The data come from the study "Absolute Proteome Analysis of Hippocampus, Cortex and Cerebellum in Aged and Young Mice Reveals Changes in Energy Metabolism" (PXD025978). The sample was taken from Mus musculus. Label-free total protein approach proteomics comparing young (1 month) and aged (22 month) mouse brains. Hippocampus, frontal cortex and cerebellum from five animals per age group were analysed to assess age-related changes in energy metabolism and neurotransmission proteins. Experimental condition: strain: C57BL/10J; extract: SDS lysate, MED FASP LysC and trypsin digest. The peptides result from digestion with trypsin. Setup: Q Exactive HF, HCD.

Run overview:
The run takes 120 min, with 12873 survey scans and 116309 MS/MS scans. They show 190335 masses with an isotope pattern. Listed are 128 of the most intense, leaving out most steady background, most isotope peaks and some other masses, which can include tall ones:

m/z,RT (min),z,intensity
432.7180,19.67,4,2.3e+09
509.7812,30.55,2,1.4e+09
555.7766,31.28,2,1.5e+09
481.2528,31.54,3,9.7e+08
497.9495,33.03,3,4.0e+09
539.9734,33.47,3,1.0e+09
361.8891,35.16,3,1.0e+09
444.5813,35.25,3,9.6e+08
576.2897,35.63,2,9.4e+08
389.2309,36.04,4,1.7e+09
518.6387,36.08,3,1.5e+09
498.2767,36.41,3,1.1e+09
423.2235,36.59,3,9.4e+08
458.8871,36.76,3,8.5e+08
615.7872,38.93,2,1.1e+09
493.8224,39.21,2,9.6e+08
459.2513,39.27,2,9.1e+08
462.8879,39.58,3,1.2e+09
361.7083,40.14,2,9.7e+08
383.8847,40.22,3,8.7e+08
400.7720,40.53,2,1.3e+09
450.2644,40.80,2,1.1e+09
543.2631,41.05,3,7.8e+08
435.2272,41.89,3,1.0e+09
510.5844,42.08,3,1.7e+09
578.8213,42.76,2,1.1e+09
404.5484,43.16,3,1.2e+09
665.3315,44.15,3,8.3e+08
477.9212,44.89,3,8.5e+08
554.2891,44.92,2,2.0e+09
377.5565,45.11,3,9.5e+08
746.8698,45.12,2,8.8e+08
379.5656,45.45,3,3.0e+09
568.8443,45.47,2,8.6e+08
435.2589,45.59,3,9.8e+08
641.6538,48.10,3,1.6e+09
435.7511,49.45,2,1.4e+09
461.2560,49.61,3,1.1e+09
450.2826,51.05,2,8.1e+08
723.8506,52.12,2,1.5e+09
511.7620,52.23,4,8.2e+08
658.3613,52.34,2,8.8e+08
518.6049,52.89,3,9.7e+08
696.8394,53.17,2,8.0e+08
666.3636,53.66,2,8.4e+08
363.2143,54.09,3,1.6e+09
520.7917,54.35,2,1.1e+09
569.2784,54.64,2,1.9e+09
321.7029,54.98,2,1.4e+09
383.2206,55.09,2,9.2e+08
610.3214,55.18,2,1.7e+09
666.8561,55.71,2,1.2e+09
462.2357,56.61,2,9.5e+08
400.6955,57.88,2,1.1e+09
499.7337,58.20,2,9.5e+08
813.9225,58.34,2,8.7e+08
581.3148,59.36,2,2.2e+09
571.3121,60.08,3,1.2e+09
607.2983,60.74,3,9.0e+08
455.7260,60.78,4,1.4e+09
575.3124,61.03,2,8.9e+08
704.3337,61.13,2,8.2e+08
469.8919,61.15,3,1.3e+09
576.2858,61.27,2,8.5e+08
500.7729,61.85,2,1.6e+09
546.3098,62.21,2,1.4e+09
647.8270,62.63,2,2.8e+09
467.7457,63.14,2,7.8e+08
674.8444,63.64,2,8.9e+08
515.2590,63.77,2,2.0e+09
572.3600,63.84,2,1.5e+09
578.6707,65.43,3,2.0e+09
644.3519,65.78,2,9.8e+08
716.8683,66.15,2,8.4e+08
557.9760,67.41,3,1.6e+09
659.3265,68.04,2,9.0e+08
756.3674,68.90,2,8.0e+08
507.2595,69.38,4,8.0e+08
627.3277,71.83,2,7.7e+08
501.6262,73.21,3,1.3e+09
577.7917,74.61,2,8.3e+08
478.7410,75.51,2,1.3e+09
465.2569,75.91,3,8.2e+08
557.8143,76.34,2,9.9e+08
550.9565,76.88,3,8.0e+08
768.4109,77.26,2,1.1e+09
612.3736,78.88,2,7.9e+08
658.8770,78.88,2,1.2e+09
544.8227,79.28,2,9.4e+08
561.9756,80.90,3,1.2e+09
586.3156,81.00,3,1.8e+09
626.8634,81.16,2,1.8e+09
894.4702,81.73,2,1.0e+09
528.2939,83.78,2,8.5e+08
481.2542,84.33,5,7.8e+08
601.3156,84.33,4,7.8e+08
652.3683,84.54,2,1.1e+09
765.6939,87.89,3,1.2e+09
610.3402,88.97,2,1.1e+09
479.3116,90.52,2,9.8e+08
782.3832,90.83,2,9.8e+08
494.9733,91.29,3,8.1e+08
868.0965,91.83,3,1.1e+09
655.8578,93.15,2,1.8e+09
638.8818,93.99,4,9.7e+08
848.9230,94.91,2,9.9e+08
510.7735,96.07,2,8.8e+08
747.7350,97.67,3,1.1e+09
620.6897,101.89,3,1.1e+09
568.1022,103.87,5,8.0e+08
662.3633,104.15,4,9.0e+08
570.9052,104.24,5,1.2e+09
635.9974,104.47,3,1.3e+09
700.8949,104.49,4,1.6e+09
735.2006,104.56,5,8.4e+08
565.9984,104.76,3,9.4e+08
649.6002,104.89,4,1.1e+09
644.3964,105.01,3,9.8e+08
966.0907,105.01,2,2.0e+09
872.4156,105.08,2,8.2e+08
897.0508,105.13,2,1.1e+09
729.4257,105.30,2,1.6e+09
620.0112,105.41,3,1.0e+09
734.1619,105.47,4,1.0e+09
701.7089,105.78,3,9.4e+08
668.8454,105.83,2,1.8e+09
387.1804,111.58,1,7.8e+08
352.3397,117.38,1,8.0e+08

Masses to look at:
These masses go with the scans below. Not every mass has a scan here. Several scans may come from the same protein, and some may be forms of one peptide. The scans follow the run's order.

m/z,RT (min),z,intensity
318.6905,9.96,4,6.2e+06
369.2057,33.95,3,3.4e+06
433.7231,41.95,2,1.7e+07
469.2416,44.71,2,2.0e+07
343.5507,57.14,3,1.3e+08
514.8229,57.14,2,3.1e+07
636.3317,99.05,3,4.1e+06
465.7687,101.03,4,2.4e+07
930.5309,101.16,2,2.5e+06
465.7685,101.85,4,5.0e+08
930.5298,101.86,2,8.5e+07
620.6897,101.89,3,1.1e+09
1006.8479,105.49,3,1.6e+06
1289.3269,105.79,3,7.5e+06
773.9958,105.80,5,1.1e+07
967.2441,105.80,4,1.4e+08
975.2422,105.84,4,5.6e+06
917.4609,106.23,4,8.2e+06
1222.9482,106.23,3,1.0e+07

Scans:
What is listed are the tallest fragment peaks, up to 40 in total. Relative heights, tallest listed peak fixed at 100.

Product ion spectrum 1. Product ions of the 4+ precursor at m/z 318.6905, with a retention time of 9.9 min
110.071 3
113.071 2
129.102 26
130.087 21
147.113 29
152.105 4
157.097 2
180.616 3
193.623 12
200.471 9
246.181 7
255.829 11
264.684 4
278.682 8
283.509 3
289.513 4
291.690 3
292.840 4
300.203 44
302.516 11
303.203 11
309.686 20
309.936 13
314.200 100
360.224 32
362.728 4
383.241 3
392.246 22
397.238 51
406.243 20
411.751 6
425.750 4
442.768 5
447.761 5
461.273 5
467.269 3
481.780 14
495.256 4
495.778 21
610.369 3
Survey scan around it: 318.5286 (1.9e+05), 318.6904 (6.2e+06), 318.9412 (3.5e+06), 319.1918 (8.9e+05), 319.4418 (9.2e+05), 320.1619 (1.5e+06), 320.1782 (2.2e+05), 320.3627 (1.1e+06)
Peptide: AARK[Trimethyl]SAPSTGGVK, 80%
From: Histone H3.3 (H3-3a, P84244), if the peptide is right
Annotated peaks: y1-H2O = 129.102 | y1-NH3 = 130.087 | y1 = 147.113 | y3^2 = 152.105 | int(GV) = 157.097 | y4^2 = 180.616 | y2 = 246.181 | b5^2 = 278.682 | y3 = 303.203 | b6^2 = 314.200 | y4 = 360.224 | b7^2 = 362.728 | b8-H2O^2 = 397.238 | b8^2 = 406.243 | b9-H2O^2 = 447.761 | y5 = 461.273 | b6-NH3 = 610.369

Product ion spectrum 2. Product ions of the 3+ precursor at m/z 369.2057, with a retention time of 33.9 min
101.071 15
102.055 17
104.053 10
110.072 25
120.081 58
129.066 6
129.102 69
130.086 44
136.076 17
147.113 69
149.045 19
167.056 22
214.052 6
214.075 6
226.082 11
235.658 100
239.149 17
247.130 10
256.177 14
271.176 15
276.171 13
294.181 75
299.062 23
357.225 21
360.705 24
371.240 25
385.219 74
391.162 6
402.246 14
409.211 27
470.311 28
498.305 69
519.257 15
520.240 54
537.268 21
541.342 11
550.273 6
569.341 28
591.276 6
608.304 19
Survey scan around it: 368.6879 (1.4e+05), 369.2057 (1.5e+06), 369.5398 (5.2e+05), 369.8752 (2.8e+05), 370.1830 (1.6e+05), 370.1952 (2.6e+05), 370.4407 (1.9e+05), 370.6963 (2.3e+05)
Peptide: VREIAQDFK, 99%
From: Histone H3.3 (H3-3a, P84244) (or a close relative)
Annotated peaks: Q immonium = 101.071 | E immonium = 102.055 | b2-NH3^2 = 120.081 | y1-H2O = 129.102 | y1-NH3 = 130.086 | y1 = 147.113 | b2-NH3 = 239.149 | b2 = 256.177 | b5-H2O^2 = 276.171 | y2 = 294.181 | a3 = 357.225 | b3 = 385.219 | int(QDF) = 391.162 | y3 = 409.211 | a4 = 470.311 | b4 = 498.305 | y4-H2O = 519.257 | y4-NH3 = 520.240 | y4 = 537.268 | a5 = 541.342 | b5 = 569.341 | y5-NH3 = 591.276 | y5 = 608.304

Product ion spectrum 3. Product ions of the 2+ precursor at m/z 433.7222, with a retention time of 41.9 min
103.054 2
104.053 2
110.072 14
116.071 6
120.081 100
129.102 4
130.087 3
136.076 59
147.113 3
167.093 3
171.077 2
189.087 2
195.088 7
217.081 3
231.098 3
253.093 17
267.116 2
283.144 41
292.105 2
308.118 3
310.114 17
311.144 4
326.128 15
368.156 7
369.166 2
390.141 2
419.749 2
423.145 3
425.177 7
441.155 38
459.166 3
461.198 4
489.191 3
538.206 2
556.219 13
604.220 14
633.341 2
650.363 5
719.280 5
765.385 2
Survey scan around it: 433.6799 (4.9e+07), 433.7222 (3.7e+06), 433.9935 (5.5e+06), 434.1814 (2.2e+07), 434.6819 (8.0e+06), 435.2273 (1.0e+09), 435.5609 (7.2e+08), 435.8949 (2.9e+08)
Peptide: TDLRFQS, 35%
From: Histone H3.3 (H3-3a, P84244) (or a close relative), if the peptide is right
Annotated peaks: F immonium = 120.081 | a2 = 189.087 | b2 = 217.081 | b5 = 633.341 | y5 = 650.363 | y6 = 765.385

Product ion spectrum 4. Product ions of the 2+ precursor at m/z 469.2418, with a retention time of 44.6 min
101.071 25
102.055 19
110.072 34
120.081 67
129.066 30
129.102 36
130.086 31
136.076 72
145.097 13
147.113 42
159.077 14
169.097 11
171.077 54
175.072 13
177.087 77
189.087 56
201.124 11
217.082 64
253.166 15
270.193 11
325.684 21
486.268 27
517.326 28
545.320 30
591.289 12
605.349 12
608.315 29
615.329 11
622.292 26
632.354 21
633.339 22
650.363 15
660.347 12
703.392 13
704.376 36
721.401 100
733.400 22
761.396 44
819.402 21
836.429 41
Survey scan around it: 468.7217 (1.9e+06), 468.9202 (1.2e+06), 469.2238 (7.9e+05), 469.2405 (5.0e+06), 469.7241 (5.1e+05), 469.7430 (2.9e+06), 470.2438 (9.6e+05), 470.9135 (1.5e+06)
Peptide: TDLRFQSA, 99%
From: Histone H3.3 (H3-3a, P84244) (or a close relative)
Annotated peaks: Q immonium = 101.071 | F immonium = 120.081 | y2-H2O = 159.077 | y2 = 177.087 | a2 = 189.087 | b2 = 217.082 | int(LR) = 270.193 | b4 = 486.268 | int(LRFQ) = 545.320 | y5-NH3 = 591.289 | y5 = 608.315 | b5-H2O = 615.329 | b5 = 633.339 | y6-H2O = 703.392 | y6-NH3 = 704.376 | y6 = 721.401 | a6 = 733.400 | b6 = 761.396 | y7-NH3 = 819.402 | y7 = 836.429

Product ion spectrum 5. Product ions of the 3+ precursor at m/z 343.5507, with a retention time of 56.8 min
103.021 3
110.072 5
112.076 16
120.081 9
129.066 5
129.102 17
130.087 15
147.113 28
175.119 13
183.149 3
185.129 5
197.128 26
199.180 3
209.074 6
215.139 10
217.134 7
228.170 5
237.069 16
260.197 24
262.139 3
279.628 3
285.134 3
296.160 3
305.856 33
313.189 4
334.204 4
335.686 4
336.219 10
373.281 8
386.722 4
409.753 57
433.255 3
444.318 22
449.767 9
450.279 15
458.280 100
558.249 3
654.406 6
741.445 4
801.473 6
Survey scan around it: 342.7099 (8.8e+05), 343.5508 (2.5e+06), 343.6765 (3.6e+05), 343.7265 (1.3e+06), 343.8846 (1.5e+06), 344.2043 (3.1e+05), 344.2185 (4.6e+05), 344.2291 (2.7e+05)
Peptide: LPFQRLVR, 99%
From: Histone H3.3 (H3-3a, P84244) (or a close relative)
Annotated peaks: F immonium = 120.081 | y1 = 175.119 | a2 = 183.149 | y7^3 = 305.856 | y5^2 = 336.219 | y6^2 = 409.753 | y7-NH3^2 = 449.767 | y7^2 = 458.280 | y5-NH3 = 654.406 | int(PFQRLV) = 741.445 | y6-NH3 = 801.473

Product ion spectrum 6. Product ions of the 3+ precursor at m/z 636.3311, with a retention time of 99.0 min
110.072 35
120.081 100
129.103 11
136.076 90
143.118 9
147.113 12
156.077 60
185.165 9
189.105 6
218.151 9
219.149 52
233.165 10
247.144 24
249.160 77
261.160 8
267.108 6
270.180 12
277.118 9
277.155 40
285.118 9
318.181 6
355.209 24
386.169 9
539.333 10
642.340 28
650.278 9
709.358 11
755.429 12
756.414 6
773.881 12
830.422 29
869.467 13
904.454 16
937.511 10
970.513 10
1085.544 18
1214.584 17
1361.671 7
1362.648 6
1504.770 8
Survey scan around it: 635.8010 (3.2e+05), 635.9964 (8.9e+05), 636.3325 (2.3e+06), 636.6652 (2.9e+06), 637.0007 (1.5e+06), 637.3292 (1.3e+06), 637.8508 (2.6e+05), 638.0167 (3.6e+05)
Peptide: YLVGLFEDTNLCAIHAK, 99%
From: Histone H3.3 (H3-3a, P84244) (or a close relative)
Annotated peaks: H immonium = 110.072 | F immonium = 120.081 | y1-H2O = 129.103 | Y immonium = 136.076 | y1 = 147.113 | y2 = 218.151 | int(LF-CO) = 233.165 | a2 = 249.160 | int(LF) = 261.160 | int(LVG) = 270.180 | int(FE) = 277.118 | b2 = 277.155 | int(GLF) = 318.181 | y3 = 355.209 | y5 = 539.333 | y6 = 642.340 | y7 = 755.429 | y8 = 869.467 | y9 = 970.513 | y10 = 1085.544 | y11 = 1214.584

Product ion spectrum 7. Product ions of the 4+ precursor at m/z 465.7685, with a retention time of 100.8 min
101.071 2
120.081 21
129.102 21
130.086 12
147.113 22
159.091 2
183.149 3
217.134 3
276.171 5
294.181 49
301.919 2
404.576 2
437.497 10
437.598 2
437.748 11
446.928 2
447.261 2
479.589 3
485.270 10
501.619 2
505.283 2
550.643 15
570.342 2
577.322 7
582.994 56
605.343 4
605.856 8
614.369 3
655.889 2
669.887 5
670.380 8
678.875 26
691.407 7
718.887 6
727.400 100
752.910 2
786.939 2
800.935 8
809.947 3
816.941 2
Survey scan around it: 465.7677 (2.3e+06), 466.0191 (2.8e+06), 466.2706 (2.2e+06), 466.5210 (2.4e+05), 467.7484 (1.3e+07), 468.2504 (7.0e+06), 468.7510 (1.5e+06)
Peptide: LPFQRLVREIAQDFK, 90%
From: Histone H3.3 (H3-3a, P84244) (or a close relative)
Annotated peaks: Q immonium = 101.071 | F immonium = 120.081 | y1-H2O = 129.102 | y1-NH3 = 130.086 | y1 = 147.113 | a2 = 183.149 | y2-H2O = 276.171 | y2 = 294.181 | y14^4 = 437.497 | y14^4+i = 437.748 | y12^3 = 501.619 | y13^3 = 550.643 | b9^2 = 570.342 | y14^3 = 582.994 | y13-NH3^2 = 816.941

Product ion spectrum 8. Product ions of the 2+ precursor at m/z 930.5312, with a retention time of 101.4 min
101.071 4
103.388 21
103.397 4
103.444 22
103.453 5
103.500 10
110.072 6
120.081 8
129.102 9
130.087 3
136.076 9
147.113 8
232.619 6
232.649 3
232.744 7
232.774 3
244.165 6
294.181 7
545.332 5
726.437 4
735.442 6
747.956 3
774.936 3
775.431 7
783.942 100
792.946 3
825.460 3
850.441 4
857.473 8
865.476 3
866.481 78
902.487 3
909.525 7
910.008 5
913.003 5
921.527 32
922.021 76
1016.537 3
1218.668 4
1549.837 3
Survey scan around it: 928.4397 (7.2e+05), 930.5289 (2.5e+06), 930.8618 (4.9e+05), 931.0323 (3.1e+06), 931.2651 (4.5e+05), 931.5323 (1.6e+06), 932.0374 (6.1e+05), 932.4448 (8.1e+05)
Peptide: LPFQRLVREIAQDFK, 90%
From: Histone H3.3 (H3-3a, P84244) (or a close relative)
Annotated peaks: Q immonium = 101.071 | F immonium = 120.081 | y1-H2O = 129.102 | y1-NH3 = 130.087 | y1 = 147.113 | y2 = 294.181 | b12^2 = 726.437 | b13-H2O^2 = 774.936 | b13-NH3^2 = 775.431 | b13^2 = 783.942 | y13^2 = 825.460 | y7 = 850.441 | b14^2 = 857.473 | y14-NH3^2 = 865.476 | p-H2O^2 = 921.527 | p-NH3^2 = 922.021 | y10 = 1218.668 | b13-NH3 = 1549.837

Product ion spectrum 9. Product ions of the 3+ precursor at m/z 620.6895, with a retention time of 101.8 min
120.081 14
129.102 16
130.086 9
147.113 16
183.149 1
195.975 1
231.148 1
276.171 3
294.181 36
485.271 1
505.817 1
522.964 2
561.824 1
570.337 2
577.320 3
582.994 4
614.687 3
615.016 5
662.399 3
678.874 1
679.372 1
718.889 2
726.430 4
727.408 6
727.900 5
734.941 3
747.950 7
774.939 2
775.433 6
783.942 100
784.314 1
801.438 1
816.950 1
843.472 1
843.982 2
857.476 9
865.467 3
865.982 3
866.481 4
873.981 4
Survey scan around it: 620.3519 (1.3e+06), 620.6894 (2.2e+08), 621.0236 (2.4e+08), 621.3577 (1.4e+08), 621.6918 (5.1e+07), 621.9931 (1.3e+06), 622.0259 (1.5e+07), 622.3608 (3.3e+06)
Same neutral mass as scan 8, at another charge and at about the same time. Shared peaks include scan 8's b12^2, b13^2, b14^2, y1 and y2.
Peptide: LPFQRLVREIAQDFK, 99%
From: Histone H3.3 (H3-3a, P84244) (or a close relative)
Annotated peaks: F immonium = 120.081 | y1-H2O = 129.102 | y1-NH3 = 130.086 | y1 = 147.113 | a2 = 183.149 | y2-H2O = 276.171 | y2 = 294.181 | b8^2 = 505.817 | b9-NH3^2 = 561.824 | b9^2 = 570.337 | y14^3 = 582.994 | p-H2O^3 = 614.687 | p-NH3^3 = 615.016 | b11^2 = 662.399 | b12^2 = 726.430 | b13-H2O^2 = 774.939 | b13-NH3^2 = 775.433 | b13^2 = 783.942 | y13-NH3^2 = 816.950 | b14^2 = 857.476 | y14-NH3^2 = 865.467 | y14^2 = 873.981

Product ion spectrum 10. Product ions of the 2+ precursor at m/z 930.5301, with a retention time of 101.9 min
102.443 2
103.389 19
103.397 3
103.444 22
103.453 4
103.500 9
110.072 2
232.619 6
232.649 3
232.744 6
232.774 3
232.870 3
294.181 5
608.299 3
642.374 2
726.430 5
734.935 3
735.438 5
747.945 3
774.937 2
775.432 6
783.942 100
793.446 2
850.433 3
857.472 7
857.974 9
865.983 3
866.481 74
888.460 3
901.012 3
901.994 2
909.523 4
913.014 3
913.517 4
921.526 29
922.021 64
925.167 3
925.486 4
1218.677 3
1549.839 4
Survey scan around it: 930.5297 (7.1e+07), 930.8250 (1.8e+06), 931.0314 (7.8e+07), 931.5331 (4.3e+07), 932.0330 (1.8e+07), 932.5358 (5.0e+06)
Same neutral mass as scan 9, at another charge and at about the same time. Shared peaks include scan 9's b12^2, b13^2, b14^2 and y2.
Peptide: LPFQRLVREIAQDFK, 90%
From: Histone H3.3 (H3-3a, P84244) (or a close relative)
Annotated peaks: y2 = 294.181 | y5 = 608.299 | b5 = 642.374 | b12^2 = 726.430 | b13-H2O^2 = 774.937 | b13-NH3^2 = 775.432 | b13^2 = 783.942 | y7 = 850.433 | b14^2 = 857.472 | b14^2+i = 857.974 | p-H2O^2 = 921.526 | p-NH3^2 = 922.021 | y10 = 1218.677 | b13-NH3 = 1549.839

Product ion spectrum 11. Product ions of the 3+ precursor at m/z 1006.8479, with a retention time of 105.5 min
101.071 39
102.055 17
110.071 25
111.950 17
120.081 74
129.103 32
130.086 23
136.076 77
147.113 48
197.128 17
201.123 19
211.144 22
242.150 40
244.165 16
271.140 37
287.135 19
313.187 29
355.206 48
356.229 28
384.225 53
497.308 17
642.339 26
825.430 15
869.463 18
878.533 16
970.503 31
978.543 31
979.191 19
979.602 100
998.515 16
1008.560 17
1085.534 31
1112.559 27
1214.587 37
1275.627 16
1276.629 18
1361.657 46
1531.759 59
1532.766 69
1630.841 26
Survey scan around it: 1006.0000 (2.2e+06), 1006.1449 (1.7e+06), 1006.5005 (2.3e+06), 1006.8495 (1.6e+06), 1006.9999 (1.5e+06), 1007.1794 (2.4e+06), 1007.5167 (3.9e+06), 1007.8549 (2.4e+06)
Against scan 6, the neutral mass is about 1111.55 Da heavier. The peaks in common include that scan's y1, y3, y6, y8, y9, y10 and y11.
Peptide: AAIGALQEASEAYLVGLFEDTNLCAIHAK, 99%
From: Histone H3.3 (H3-3a, P84244) (or a close relative)
Annotated peaks: Q immonium = 101.071 | E immonium = 102.055 | H immonium = 110.071 | F immonium = 120.081 | y1-H2O = 129.103 | y1-NH3 = 130.086 | Y immonium = 136.076 | y1 = 147.113 | y2-NH3 = 201.123 | int(LQ) = 242.150 | b4 = 313.187 | y3 = 355.206 | a5 = 356.229 | b5 = 384.225 | b6 = 497.308 | y6 = 642.339 | y8 = 869.463 | y9 = 970.503 | y10 = 1085.534 | b12 = 1112.559 | y11 = 1214.587 | b13 = 1275.627 | b13+i = 1276.629 | y12 = 1361.657 | y14 = 1531.759 | y14+i = 1532.766 | y15 = 1630.841

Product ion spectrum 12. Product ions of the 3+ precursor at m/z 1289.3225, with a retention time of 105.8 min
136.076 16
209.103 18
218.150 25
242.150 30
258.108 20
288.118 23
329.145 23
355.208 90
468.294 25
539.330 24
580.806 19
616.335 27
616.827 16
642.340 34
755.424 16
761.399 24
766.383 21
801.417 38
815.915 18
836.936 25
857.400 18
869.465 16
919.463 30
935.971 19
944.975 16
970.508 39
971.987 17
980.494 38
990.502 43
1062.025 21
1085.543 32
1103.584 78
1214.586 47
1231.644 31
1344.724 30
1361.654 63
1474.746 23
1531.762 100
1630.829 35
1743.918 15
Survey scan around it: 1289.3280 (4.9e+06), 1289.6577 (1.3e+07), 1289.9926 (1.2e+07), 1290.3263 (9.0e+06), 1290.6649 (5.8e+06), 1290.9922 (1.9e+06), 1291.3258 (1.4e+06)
Relative to scan 11, this peptide measures about 847.42 Da heavier. Shared peaks include that scan's y6, y8, y9, y10, y11, y12, y14 and y15. Moved by the same mass: scan 11's b5 to 1231.644 (b12 here), b6 to 1344.724 (b13 here).
Peptide: TDLRFQSAAIGALQEASEAYLVGLFEDTNLCAIHAK, 99%
From: Histone H3.3 (H3-3a, P84244) (or a close relative)
Annotated peaks: Y immonium = 136.076 | int(HA) = 209.103 | y2 = 218.150 | int(LQ) = 242.150 | int(QE) = 258.108 | int(EAS) = 288.118 | int(QEA) = 329.145 | y3 = 355.208 | y4 = 468.294 | y5 = 539.330 | b11^2 = 580.806 | y6 = 642.340 | y7 = 755.424 | b6 = 761.399 | y14^2 = 766.383 | b15^2 = 801.417 | y15^2 = 815.915 | b16^2 = 836.936 | y8 = 869.465 | b8 = 919.463 | b18-H2O^2 = 935.971 | b18^2 = 944.975 | y9 = 970.508 | b19-NH3^2 = 971.987 | b19^2 = 980.494 | b9 = 990.502 | b20^2 = 1062.025 | y10 = 1085.543 | b10 = 1103.584 | y11 = 1214.586 | b12 = 1231.644 | b13 = 1344.724 | y12 = 1361.654 | y13 = 1474.746 | y14 = 1531.762 | y15 = 1630.829 | y16 = 1743.918

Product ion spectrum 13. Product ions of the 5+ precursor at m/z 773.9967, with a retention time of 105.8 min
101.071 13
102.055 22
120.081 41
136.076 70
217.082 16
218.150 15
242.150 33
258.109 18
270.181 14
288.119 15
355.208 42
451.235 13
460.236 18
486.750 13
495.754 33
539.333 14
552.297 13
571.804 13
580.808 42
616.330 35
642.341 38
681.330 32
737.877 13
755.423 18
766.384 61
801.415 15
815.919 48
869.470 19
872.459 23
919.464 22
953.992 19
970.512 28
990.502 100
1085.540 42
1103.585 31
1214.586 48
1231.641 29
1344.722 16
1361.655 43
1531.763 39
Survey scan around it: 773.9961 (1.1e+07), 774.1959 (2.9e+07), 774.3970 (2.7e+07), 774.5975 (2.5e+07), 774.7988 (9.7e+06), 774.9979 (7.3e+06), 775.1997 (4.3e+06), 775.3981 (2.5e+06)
The same neutral mass as scan 12, at another charge and at about the same time. The peaks in common include scan 12's y8, y9, y10, y11, y12, y14, y14^2 and y15^2.
Peptide: TDLRFQSAAIGALQEASEAYLVGLFEDTNLCAIHAK, 99%
From: Histone H3.3 (H3-3a, P84244) (or a close relative)
Annotated peaks: Q immonium = 101.071 | E immonium = 102.055 | F immonium = 120.081 | Y immonium = 136.076 | b2 = 217.082 | y2 = 218.150 | int(LQ) = 242.150 | int(QE) = 258.109 | int(LVG) = 270.181 | int(EAS) = 288.119 | y3 = 355.208 | b8-H2O^2 = 451.235 | b8^2 = 460.236 | b9-H2O^2 = 486.750 | b9^2 = 495.754 | y5 = 539.333 | b10^2 = 552.297 | b11-H2O^2 = 571.804 | b11^2 = 580.808 | b12^2 = 616.330 | y6 = 642.341 | y12^2 = 681.330 | y13^2 = 737.877 | y7 = 755.423 | y14^2 = 766.384 | b15^2 = 801.415 | y15^2 = 815.919 | y8 = 869.470 | y16^2 = 872.459 | b8 = 919.464 | y17^2 = 953.992 | y9 = 970.512 | b9 = 990.502 | y10 = 1085.540 | b10 = 1103.585 | y11 = 1214.586 | b12 = 1231.641 | b13 = 1344.722 | y12 = 1361.655 | y14 = 1531.763

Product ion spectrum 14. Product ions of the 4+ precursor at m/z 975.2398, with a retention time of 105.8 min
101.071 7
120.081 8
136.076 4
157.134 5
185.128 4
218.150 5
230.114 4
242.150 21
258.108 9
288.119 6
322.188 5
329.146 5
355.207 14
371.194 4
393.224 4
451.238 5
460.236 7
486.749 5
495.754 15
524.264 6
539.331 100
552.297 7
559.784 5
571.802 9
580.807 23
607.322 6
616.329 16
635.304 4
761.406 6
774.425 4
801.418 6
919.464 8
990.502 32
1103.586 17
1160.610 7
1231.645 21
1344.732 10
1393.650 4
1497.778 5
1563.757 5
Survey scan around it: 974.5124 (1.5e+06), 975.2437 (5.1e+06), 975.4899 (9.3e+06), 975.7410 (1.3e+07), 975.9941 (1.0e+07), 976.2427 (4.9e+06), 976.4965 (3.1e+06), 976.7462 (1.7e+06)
Peptide: TDLRFQSAAIGALQEASEAYLVGLFEDTNLC[Dioxidation]AIHAK, 35%
From: Histone H3.3 (H3-3a, P84244) (or a close relative), if the peptide is right
Annotated peaks: Q immonium = 101.071 | F immonium = 120.081 | Y immonium = 136.076 | int(AI-CO) = 157.134 | int(AI) = 185.128 | y2 = 218.150 | int(SAA) = 230.114 | int(LQ) = 242.150 | int(QE) = 258.108 | int(EAS) = 288.119 | int(AIH) = 322.188 | int(QEA) = 329.146 | y3 = 355.207 | int(LQE) = 371.194 | int(AIHA) = 393.224 | b8^2 = 460.236 | b9-H2O^2 = 486.749 | b9^2 = 495.754 | y5 = 539.331 | b10^2 = 552.297 | b11-H2O^2 = 571.802 | b11^2 = 580.807 | b12-H2O^2 = 607.322 | b12^2 = 616.329 | b15^2 = 801.418 | b8 = 919.464 | b9 = 990.502 | b10 = 1103.586 | b11 = 1160.610 | b12 = 1231.645 | b13 = 1344.732 | y12 = 1393.650 | y14 = 1563.757

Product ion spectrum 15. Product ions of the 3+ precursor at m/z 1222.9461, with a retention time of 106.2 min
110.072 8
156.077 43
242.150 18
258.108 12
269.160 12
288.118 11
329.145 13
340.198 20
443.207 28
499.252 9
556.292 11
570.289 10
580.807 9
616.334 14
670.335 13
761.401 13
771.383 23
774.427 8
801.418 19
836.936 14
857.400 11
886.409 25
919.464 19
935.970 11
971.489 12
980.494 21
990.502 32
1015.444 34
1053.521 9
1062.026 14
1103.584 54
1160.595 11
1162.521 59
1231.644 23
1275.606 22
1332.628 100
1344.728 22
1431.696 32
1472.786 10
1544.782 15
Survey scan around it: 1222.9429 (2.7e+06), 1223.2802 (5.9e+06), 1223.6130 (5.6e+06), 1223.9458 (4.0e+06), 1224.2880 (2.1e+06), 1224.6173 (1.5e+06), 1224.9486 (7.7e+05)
Compared with scan 12, this peptide measures about 199.13 Da lighter. Recurring here: that scan's b10, b11^2, b12, b13, b15^2, b16^2, b19^2 and b20^2. Moved by the same mass: scan 12's y3 to 156.077 (y1 here), y4 to 269.160 (y2 here), y5 to 340.198 (y3 here), y6 to 443.207 (y4 here), y7 to 556.292 (y5 here).
Peptide: TDLRFQSAAIGALQEASEAYLVGLFEDTNLCAIH, 99%
From: Histone H3.3 (H3-3a, P84244) (or a close relative)
Annotated peaks: H immonium = 110.072 | y1 = 156.077 | int(LQ) = 242.150 | int(QE) = 258.108 | y2 = 269.160 | int(EAS) = 288.118 | int(QEA) = 329.145 | y3 = 340.198 | y4 = 443.207 | y5 = 556.292 | b11^2 = 580.807 | y6 = 670.335 | b6 = 761.401 | y7 = 771.383 | b15^2 = 801.418 | b16^2 = 836.936 | y8 = 886.409 | b8 = 919.464 | b18-H2O^2 = 935.970 | b19-H2O^2 = 971.489 | b19^2 = 980.494 | b9 = 990.502 | y9 = 1015.444 | b20-NH3^2 = 1053.521 | b20^2 = 1062.026 | b10 = 1103.584 | y10 = 1162.521 | b12 = 1231.644 | y11 = 1275.606 | y12 = 1332.628 | b13 = 1344.728 | y13 = 1431.696 | b14 = 1472.786 | y14 = 1544.782

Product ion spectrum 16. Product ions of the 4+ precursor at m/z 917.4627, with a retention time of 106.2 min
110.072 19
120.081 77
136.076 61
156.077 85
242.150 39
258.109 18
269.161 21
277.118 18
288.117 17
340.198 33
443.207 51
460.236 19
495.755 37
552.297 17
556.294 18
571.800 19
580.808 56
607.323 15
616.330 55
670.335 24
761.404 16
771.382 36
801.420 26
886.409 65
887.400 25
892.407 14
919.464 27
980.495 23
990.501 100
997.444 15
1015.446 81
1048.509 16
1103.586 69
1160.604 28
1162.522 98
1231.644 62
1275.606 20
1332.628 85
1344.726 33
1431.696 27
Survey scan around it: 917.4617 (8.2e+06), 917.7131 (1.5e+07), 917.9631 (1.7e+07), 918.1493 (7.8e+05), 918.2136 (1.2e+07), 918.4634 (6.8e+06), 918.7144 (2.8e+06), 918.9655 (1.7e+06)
The same neutral mass as scan 15, in a different charge state and at about the same time. Recurring here: scan 15's y6, y7, y8, y9, y10, y11, y12 and y13.
Peptide: TDLRFQSAAIGALQEASEAYLVGLFEDTNLCAIH, 99%
From: Histone H3.3 (H3-3a, P84244) (or a close relative)
Annotated peaks: H immonium = 110.072 | F immonium = 120.081 | Y immonium = 136.076 | y1 = 156.077 | int(LQ) = 242.150 | int(QE) = 258.109 | y2 = 269.161 | int(FE) = 277.118 | int(EAS) = 288.117 | y3 = 340.198 | y4 = 443.207 | b8^2 = 460.236 | b9^2 = 495.755 | b10^2 = 552.297 | y5 = 556.294 | b11-H2O^2 = 571.800 | b11^2 = 580.808 | b12-H2O^2 = 607.323 | b12^2 = 616.330 | y6 = 670.335 | y7 = 771.382 | b15^2 = 801.420 | y8 = 886.409 | b8 = 919.464 | b19^2 = 980.495 | b9 = 990.501 | y9-H2O = 997.444 | y9 = 1015.446 | b10 = 1103.586 | b11 = 1160.604 | y10 = 1162.522 | b12 = 1231.644 | y11 = 1275.606 | y12 = 1332.628 | b13 = 1344.726 | y13 = 1431.696

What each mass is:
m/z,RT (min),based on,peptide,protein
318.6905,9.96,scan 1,AARK[Trimethyl]SAPSTGGVK (uncertain),"H3-3a, if the peptide is right"
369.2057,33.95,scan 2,VREIAQDFK,H3-3a (or a close relative)
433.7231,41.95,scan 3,TDLRFQS (only a guess),"H3-3a (or a close relative), if the peptide is right"
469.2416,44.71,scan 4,TDLRFQSA,H3-3a (or a close relative)
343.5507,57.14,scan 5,LPFQRLVR,H3-3a (or a close relative)
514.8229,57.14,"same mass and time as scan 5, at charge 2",LPFQRLVR,H3-3a (or a close relative)
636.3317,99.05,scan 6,YLVGLFEDTNLCAIHAK,H3-3a (or a close relative)
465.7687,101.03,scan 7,LPFQRLVREIAQDFK,H3-3a (or a close relative)
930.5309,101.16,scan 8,LPFQRLVREIAQDFK,H3-3a (or a close relative)
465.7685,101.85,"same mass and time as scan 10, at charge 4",LPFQRLVREIAQDFK,H3-3a (or a close relative)
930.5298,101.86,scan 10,LPFQRLVREIAQDFK,H3-3a (or a close relative)
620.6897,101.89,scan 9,LPFQRLVREIAQDFK,H3-3a (or a close relative)
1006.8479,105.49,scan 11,AAIGALQEASEAYLVGLFEDTNLCAIHAK,H3-3a (or a close relative)
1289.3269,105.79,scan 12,TDLRFQSAAIGALQEASEAYLVGLFEDTNLCAIHAK,H3-3a (or a close relative)
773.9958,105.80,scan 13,TDLRFQSAAIGALQEASEAYLVGLFEDTNLCAIHAK,H3-3a (or a close relative)
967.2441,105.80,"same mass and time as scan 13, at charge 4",TDLRFQSAAIGALQEASEAYLVGLFEDTNLCAIHAK,H3-3a (or a close relative)
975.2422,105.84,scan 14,TDLRFQSAAIGALQEASEAYLVGLFEDTNLC[Dioxidation]AIHAK (only a guess),"H3-3a (or a close relative), if the peptide is right"
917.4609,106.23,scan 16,TDLRFQSAAIGALQEASEAYLVGLFEDTNLCAIH,H3-3a (or a close relative)
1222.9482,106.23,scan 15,TDLRFQSAAIGALQEASEAYLVGLFEDTNLCAIH,H3-3a (or a close relative)

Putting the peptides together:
- Scans 2, 4, 5, 6, 7, 8, 9, 10, 11, 12, 13, 15 and 16: 8 peptides of Histone H3.3 (H3-3a, P84244). These scans cover residues 66-116 of its 136 residues. Each could also come from a close relative. Scans 1, 3 and 14 may belong here too.